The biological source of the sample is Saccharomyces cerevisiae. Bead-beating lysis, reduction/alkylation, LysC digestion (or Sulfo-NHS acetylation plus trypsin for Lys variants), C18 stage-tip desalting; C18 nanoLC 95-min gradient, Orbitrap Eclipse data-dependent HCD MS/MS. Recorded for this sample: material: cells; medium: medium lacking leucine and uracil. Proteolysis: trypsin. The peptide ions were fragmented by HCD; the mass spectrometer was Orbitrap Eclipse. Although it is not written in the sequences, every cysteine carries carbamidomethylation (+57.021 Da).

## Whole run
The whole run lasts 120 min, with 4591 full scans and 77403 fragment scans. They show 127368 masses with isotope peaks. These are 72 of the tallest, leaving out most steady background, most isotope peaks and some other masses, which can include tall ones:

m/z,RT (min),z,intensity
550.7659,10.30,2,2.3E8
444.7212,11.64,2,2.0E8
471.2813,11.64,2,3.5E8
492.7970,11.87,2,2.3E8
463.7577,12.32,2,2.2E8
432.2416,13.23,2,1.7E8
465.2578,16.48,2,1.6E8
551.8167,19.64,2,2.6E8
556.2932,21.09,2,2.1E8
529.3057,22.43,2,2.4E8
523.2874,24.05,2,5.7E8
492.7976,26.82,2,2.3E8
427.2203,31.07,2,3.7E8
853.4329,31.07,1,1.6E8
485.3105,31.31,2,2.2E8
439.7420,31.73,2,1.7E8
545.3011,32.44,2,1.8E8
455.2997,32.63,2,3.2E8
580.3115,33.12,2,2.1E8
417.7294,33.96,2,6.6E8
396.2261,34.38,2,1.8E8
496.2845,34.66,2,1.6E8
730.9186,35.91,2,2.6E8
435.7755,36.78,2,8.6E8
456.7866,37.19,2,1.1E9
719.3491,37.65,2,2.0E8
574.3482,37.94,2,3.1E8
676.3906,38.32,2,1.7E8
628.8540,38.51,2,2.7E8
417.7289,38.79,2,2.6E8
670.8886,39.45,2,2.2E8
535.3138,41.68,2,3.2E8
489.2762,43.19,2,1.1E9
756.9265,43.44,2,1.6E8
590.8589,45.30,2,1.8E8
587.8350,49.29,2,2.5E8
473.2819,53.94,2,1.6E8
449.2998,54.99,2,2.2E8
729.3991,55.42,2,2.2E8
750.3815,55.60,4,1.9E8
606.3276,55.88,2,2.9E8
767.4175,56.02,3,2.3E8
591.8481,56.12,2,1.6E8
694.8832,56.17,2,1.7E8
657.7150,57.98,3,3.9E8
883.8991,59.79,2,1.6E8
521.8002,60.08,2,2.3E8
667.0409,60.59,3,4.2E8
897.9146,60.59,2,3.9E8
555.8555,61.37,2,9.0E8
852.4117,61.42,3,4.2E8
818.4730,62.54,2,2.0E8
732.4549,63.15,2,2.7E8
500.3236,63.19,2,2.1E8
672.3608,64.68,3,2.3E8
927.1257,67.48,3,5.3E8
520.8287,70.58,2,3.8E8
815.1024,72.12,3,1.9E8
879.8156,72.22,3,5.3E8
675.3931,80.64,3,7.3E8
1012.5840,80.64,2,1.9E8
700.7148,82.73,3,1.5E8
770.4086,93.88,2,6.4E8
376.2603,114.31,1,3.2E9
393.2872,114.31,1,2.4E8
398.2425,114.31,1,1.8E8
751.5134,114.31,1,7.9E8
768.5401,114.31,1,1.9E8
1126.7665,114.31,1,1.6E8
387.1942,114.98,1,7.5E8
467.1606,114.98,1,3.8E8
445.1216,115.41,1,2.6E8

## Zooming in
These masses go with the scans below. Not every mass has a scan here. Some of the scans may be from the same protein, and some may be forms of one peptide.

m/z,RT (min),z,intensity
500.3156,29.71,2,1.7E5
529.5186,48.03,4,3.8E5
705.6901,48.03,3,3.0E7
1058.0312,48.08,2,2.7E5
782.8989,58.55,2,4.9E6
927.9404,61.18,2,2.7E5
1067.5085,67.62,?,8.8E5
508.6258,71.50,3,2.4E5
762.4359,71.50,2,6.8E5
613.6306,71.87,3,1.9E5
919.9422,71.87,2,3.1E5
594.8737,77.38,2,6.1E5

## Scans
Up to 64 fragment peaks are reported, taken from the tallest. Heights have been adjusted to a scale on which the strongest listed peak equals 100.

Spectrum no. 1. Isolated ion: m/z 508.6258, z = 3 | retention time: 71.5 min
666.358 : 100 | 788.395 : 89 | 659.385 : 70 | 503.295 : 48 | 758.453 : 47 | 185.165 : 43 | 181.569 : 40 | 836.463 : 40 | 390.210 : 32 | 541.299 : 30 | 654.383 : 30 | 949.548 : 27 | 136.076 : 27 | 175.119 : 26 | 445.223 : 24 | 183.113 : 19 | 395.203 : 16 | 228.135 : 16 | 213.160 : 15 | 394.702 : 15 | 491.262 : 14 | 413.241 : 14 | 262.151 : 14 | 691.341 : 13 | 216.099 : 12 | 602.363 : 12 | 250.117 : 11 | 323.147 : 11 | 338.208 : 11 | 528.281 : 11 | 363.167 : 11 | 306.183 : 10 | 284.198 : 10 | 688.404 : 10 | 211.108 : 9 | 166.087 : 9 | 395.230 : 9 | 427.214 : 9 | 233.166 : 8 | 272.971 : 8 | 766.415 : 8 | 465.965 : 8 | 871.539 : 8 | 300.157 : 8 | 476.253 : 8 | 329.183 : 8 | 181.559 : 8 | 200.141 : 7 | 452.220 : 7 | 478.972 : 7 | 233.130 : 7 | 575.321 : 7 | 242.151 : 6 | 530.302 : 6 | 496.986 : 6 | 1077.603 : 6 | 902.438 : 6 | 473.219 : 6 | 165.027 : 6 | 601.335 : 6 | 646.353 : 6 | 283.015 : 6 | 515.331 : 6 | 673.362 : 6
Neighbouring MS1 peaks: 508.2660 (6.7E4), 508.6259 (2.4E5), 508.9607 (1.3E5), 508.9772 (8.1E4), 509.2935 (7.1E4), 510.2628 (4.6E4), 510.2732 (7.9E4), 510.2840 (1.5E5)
Fragment assignments: y1+ = 175.119, y2+ = 262.151, y3+ = 390.210, y4+ = 503.295, y5+ = 666.358, y6+ = 836.463, y7+ = 949.548, y8+ = 1077.603, b2+ = 213.160, b5+ = 575.321, b6+ = 688.404, y8-H2O++ = 530.302, a2+ = 185.165, internal-SQL = 329.183, internal-FSQ = 363.167, internal-LFSQ = 476.253, imm Y = 136.076
Sequence: VLFSQLK(ac)YLQSR, secure

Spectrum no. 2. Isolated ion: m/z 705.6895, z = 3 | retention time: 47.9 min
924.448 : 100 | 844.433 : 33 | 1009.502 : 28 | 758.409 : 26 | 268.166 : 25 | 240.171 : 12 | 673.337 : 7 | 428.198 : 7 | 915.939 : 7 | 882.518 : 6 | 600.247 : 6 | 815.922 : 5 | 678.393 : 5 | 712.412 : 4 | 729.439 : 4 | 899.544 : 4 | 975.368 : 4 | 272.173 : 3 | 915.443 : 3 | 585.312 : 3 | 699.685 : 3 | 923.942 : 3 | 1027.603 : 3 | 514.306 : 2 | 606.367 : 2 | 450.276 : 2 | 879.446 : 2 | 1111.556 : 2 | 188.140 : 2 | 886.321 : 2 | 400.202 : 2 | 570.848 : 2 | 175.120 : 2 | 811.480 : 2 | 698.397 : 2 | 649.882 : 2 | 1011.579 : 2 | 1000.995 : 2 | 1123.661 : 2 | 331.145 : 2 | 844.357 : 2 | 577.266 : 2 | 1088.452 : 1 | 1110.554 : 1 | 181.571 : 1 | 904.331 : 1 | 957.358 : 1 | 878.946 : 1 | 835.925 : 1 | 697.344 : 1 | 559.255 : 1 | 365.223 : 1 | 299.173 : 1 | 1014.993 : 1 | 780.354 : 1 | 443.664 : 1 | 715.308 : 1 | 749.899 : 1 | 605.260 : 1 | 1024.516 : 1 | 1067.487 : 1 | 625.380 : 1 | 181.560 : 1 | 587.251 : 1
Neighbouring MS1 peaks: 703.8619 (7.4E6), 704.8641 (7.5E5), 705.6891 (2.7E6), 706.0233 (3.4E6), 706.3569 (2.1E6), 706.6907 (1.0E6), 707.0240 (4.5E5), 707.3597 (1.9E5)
Fragment assignments: y1+ = 175.120, y2+ = 272.173, y6+ = 729.439, y6++ = 365.223, y8+ = 899.544, y8++ = 450.276, y9+ = 1027.603, y9++ = 514.306, y10++ = 570.848, y11++ = 606.367, y12++ = 649.882, y13++ = 678.393, y14++ = 758.409, y15++ = 815.922, y16++ = 844.433, y17++ = 924.448, y18++ = 1009.502, y18+++ = 673.337, b2+ = 268.166, b3+ = 428.198, b5+ = 600.247, b8+ = 904.331, b9+ = 975.368, b10+ = 1088.452, y5-NH3+ = 625.380, y6-NH3+ = 712.412, y8-NH3+ = 882.518, y10-NH3+ = 1123.661, y14-NH3++ = 749.899, y16-NH3++ = 835.925, y17-H2O++ = 915.443, y17-NH3++ = 915.939, y18-NH3++ = 1000.995, b8-H2O+ = 886.321, b8-H2O++ = 443.664, b9-H2O+ = 957.358, a2+ = 240.171, a3+ = 400.202, precursor-H2O+++ = 699.685, internal-LQG = 299.173, internal-K(ac)C = 331.145
Sequence: PK(ac)CGDCGSALQGISTLRPR, secure

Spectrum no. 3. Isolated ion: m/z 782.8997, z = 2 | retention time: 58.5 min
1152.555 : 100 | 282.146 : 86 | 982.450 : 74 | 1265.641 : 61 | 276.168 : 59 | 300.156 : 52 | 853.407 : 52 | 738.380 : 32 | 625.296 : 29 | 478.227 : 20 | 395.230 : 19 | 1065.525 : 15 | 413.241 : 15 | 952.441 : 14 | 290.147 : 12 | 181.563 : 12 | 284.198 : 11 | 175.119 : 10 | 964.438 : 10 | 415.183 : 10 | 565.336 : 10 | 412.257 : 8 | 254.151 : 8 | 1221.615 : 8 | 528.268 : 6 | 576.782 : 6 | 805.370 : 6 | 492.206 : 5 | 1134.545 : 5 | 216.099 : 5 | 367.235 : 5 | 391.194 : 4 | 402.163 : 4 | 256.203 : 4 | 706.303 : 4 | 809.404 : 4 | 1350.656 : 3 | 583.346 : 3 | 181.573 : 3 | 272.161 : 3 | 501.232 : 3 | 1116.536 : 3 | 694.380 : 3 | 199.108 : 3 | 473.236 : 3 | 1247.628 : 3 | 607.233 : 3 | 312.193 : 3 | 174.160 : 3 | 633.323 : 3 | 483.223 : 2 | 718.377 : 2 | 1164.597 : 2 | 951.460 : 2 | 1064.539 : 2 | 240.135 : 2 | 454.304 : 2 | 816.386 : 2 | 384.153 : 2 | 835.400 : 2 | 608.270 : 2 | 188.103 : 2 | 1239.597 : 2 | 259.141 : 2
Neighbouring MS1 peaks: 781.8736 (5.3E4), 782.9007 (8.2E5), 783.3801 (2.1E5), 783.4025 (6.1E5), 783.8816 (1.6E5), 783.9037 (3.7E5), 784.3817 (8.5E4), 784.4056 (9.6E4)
Fragment assignments: y1+ = 175.119, y2+ = 276.168, y3+ = 391.194, y4+ = 478.227, y5+ = 625.296, y6+ = 738.380, y7+ = 853.407, y8+ = 982.450, y9+ = 1152.555, y9++ = 576.782, y10+ = 1265.641, y10++ = 633.323, y11++ = 718.377, b2+ = 300.156, b3+ = 413.241, b4+ = 583.346, y2-NH3+ = 259.141, y5-NH3+ = 608.270, y7-H2O+ = 835.400, y8-H2O+ = 964.438, y9-H2O+ = 1134.545, y10-H2O+ = 1247.628, b2-H2O+ = 282.146, b3-H2O+ = 395.230, b4-H2O+ = 565.336, b5-H2O+ = 694.380, b6-H2O+ = 809.404, a2+ = 272.161, internal-K(ac)I-CO = 256.203, internal-K(ac)I = 284.198, internal-K(ac)ED = 415.183, internal-K(ac)IK(ac) = 454.304, internal-IK(ac)ED = 528.268
Sequence: EK(ac)IK(ac)EDLFSDTR, probable

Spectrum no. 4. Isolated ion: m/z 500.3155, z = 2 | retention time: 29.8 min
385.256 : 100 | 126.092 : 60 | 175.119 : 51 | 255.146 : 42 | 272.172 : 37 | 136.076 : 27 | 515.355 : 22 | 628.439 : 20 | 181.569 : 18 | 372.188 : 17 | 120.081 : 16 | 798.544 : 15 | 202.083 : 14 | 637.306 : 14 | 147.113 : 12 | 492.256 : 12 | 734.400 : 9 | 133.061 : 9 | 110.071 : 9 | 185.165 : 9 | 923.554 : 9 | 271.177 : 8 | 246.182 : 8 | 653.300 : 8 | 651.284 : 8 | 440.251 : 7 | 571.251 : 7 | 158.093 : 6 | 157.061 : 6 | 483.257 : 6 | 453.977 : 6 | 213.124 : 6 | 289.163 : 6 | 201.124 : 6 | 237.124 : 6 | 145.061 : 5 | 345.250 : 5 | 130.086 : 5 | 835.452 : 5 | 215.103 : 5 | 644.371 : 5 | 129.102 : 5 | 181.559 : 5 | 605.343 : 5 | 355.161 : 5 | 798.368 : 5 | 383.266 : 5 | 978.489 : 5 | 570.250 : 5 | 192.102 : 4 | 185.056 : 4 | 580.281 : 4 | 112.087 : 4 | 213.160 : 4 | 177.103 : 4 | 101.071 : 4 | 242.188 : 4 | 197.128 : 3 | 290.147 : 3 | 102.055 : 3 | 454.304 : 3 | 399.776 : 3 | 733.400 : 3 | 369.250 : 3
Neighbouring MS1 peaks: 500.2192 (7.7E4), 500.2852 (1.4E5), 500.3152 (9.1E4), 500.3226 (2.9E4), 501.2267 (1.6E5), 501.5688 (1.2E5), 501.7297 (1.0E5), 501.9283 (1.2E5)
Fragment assignments: y1+ = 147.113, y2+ = 246.182, y3+ = 345.250, y4+ = 515.355, y5+ = 628.439, y6+ = 798.544, y6++ = 399.776, b2+ = 202.083, b3+ = 372.188, y1-H2O+ = 129.102, y1-NH3+ = 130.086, b2-NH3+ = 185.056, b3-NH3+ = 355.161, imm K(ac)-NH3 = 126.092
Sequence: SNK(ac)IK(ac)VVK, probable

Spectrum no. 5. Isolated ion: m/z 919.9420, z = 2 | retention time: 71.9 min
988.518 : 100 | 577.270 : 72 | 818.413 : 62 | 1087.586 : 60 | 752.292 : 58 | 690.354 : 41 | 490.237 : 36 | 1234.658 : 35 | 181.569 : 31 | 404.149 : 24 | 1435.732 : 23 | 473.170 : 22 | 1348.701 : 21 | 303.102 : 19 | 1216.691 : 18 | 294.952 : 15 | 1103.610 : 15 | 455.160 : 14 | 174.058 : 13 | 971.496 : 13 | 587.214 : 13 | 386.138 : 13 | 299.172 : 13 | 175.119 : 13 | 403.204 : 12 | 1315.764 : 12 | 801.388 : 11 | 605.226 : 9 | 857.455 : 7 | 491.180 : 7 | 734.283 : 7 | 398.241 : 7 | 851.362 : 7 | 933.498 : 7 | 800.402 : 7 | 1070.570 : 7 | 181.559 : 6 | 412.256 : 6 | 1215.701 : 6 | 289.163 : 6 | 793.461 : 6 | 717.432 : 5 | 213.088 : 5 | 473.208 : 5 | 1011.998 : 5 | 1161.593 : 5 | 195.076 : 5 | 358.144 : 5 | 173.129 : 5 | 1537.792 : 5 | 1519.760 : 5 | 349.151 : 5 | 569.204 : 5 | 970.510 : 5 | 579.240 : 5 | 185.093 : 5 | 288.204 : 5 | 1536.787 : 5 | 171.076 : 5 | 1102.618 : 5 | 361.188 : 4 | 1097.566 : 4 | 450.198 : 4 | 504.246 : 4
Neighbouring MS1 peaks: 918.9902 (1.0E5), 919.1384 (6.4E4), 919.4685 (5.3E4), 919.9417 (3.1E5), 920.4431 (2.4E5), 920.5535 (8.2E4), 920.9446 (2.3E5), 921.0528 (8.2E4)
Fragment assignments: y1+ = 175.119, y2+ = 289.163, y3+ = 403.204, y4+ = 490.237, y5+ = 577.270, y6+ = 690.354, y7+ = 818.413, y8+ = 988.518, y9+ = 1087.586, y10+ = 1234.658, y11+ = 1348.701, y12+ = 1435.732, y13+ = 1536.787, b1+ = 174.058, b2+ = 303.102, b3+ = 404.149, b4+ = 491.180, b5+ = 605.226, b6+ = 752.292, b7+ = 851.362, y4-NH3+ = 473.208, y7-H2O+ = 800.402, y7-NH3+ = 801.388, y8-H2O+ = 970.510, y8-NH3+ = 971.496, y9-NH3+ = 1070.570, y13-NH3+ = 1519.760, b3-H2O+ = 386.138, b4-H2O+ = 473.170, b5-H2O+ = 587.214, b6-H2O+ = 734.283, internal-K(ac)Q = 299.172, internal-SNF = 349.151, internal-NFV = 361.188, internal-VK(ac)Q = 398.241, internal-K(ac)QL = 412.256, internal-TSNF = 450.198, y13+ isotope = 1537.792
Sequence: (ac)-METSNFVK(ac)QLSSNNR, secure

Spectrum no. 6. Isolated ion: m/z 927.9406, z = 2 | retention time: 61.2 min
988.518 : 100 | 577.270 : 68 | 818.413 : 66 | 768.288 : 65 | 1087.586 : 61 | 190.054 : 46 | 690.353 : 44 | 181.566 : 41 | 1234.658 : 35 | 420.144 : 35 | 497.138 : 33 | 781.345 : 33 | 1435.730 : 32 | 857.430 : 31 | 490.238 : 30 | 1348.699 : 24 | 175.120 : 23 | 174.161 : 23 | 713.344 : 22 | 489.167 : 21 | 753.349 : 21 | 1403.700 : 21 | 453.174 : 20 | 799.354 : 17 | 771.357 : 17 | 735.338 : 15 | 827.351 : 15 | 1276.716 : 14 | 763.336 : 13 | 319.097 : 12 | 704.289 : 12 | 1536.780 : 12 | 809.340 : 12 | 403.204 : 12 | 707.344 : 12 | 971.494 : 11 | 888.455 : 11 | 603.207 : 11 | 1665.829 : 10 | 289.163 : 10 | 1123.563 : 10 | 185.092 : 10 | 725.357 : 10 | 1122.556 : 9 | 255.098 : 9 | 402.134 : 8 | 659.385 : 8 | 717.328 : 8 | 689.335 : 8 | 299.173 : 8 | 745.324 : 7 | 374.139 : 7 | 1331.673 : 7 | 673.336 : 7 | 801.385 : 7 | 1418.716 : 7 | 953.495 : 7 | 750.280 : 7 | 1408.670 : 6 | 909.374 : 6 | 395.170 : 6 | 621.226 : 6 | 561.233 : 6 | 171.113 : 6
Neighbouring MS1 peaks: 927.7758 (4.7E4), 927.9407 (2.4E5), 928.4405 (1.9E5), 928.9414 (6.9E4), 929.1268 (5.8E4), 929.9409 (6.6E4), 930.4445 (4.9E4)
Compared with scan 5, the neutral mass is about 16.00 Da heavier. Shared peaks include that scan's y6+, y7+, y8+, y9+, y10+, y11+, y12+ and y13+. Moved by the same mass: scan 5's b1+ to 190.054, b2+ to 319.097, b3+ to 420.144, b5+ to 621.226, b6+ to 768.288.
Fragment assignments: y1+ = 175.120, y2+ = 289.163, y3+ = 403.204, y4+ = 490.238, y5+ = 577.270, y6+ = 690.353, y7+ = 818.413, y8+ = 988.518, y9+ = 1087.586, y10+ = 1234.658, y11+ = 1348.699, y12+ = 1435.730, y13+ = 1536.780, y14+ = 1665.829, b1+ = 190.054, b2+ = 319.097, b3+ = 420.144, b5+ = 621.226, b6+ = 768.288, y7-NH3+ = 801.385, y8-NH3+ = 971.494, y11-NH3+ = 1331.673, y12-NH3+ = 1418.716, b2-CH4SO+ = 255.098, b3-H2O+ = 402.134, b4-H2O+ = 489.167, b5-H2O+ = 603.207, b6-CH4SO+ = 704.289, b6-H2O+ = 750.280, internal-K(ac)Q = 299.173
Sequence: (ac)-M(ox)ETSNFVK(ac)QLSSNNR, secure

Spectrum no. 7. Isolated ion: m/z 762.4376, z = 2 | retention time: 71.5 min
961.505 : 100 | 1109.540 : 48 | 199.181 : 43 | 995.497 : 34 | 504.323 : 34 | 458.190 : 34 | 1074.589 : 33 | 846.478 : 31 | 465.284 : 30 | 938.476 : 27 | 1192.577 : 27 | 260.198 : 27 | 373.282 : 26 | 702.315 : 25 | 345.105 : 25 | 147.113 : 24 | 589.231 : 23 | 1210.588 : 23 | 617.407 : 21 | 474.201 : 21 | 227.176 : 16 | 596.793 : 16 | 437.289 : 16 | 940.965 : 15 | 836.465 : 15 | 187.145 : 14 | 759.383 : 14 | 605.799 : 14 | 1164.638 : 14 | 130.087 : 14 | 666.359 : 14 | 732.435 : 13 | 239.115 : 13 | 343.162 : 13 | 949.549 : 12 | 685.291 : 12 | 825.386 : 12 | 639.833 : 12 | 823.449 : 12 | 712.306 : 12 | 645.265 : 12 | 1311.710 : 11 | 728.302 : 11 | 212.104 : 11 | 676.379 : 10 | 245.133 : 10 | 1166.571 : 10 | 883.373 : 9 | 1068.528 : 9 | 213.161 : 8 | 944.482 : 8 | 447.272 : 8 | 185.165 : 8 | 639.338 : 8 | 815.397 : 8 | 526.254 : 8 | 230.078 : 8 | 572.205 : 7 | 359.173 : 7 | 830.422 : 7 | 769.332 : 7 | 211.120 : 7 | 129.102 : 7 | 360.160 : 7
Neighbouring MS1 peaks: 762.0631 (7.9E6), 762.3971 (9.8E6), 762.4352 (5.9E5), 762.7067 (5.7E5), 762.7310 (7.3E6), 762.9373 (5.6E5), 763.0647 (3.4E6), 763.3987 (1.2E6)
Same neutral mass as scan 1, in a different charge state and at about the same time. Shared peaks include scan 1's b2+, y5+, y6+ and y7+.
Fragment assignments: y5+ = 666.359, y6+ = 836.465, y7+ = 949.549, y9+ = 1164.638, y10+ = 1311.710, b2+ = 213.161, a2+ = 185.165
Sequence: VLFSQLK(ac)YLQSR, probable

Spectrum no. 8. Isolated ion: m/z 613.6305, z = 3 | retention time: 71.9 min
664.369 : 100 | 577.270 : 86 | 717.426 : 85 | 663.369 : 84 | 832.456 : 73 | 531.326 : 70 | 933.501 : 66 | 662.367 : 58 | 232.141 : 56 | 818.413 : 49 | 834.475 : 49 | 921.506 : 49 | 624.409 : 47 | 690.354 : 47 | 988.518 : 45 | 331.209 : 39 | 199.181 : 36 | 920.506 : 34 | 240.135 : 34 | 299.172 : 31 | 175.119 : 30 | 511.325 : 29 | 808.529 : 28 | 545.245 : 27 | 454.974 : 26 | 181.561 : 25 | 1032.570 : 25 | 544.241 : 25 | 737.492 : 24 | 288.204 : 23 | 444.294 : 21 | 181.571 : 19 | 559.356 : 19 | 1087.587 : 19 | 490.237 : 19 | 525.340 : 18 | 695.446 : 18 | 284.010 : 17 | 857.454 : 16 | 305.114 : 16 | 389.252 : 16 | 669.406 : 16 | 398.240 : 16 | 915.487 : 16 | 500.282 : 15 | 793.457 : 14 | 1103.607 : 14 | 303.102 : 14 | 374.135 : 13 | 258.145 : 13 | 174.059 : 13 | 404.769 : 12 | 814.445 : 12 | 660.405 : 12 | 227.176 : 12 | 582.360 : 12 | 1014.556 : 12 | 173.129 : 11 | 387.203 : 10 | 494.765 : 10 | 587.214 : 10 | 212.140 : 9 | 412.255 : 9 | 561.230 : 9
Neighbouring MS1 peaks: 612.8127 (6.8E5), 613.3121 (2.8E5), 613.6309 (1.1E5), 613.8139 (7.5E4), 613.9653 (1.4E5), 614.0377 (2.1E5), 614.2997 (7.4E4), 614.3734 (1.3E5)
Same neutral mass as scan 5, in a different charge state and at about the same time. Recurring here: that scan's b2+, y1+, y4+, y5+, y6+, y7+, y8+ and y9+.
Fragment assignments: y1+ = 175.119, y4+ = 490.237, y5+ = 577.270, y6+ = 690.354, y7+ = 818.413, y8+ = 988.518, y8++ = 494.765, y9+ = 1087.587, b1+ = 174.059, b2+ = 303.102, b5-H2O+ = 587.214
Sequence: (ac)-METSNFVK(ac)QLSSNNR, secure

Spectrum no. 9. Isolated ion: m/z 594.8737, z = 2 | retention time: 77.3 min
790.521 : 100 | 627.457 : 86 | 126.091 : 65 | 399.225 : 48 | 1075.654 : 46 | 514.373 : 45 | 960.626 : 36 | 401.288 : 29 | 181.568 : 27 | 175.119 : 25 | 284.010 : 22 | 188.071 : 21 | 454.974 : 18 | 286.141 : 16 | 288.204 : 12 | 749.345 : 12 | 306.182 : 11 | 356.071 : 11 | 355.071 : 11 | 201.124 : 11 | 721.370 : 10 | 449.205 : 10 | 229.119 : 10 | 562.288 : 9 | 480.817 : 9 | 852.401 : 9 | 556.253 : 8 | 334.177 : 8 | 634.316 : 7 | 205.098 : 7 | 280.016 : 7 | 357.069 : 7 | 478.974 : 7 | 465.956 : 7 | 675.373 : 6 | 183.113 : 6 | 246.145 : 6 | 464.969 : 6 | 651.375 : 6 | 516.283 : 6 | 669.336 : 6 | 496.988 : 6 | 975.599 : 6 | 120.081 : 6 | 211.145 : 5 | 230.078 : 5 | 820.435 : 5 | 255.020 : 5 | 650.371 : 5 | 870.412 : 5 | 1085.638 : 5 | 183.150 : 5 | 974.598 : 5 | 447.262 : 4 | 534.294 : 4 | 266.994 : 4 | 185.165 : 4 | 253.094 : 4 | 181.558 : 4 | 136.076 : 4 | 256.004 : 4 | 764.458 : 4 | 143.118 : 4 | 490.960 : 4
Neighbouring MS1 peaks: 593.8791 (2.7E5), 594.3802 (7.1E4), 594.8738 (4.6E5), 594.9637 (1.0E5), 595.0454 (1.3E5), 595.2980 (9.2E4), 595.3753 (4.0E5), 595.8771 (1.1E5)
Fragment assignments: y1+ = 175.119, y2+ = 288.204, y3+ = 401.288, y4+ = 514.373, y5+ = 627.457, y6+ = 790.521, y7+ = 960.626, y7++ = 480.817, y8+ = 1075.654, b2+ = 229.119, b3+ = 399.225, b4+ = 562.288, b5+ = 675.373, a2+ = 201.124, a4+ = 534.294, internal-DK(ac) = 286.141, internal-K(ac)Y-CO = 306.182, internal-K(ac)Y = 334.177, internal-K(ac)YL = 447.262, internal-DK(ac)Y = 449.205, imm K(ac)-NH3 = 126.091, imm Y = 136.076, imm K(ac) = 143.118
Sequence: LDK(ac)YLLLIR, secure

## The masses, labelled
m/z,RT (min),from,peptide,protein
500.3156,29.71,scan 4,SNK(ac)IK(ac)VVK,RPL34A (or a close relative)
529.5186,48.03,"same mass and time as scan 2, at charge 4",PK(ac)CGDCGSALQGISTLRPR,RPL34A (or a close relative)
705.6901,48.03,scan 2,PK(ac)CGDCGSALQGISTLRPR,RPL34A (or a close relative)
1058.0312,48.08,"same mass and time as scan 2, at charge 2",PK(ac)CGDCGSALQGISTLRPR,RPL34A (or a close relative)
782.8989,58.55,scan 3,EK(ac)IK(ac)EDLFSDTR,RRP1
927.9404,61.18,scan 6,(ac)-M(ox)ETSNFVK(ac)QLSSNNR,RRP1
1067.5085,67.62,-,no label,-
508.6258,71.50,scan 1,VLFSQLK(ac)YLQSR,RRP1
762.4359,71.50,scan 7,VLFSQLK(ac)YLQSR,RRP1
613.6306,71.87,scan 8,(ac)-METSNFVK(ac)QLSSNNR,RRP1
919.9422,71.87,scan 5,(ac)-METSNFVK(ac)QLSSNNR,RRP1
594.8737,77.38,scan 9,LDK(ac)YLLLIR,RRP1

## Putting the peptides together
- Scans 1, 3, 5, 6, 7, 8 and 9: 4 peptides of Ribosomal RNA-processing protein 1 (RRP1, P35178). These scans cover residues 1-15, 118-126, 128-139 and 236-247 of its 278 residues.
- Scans 2 and 4: 2 peptides of Large ribosomal subunit protein eL34A (RPL34A, P87262). These scans cover residues 17-24 and 42-60 of its 121 residues. Each could also come from a close relative.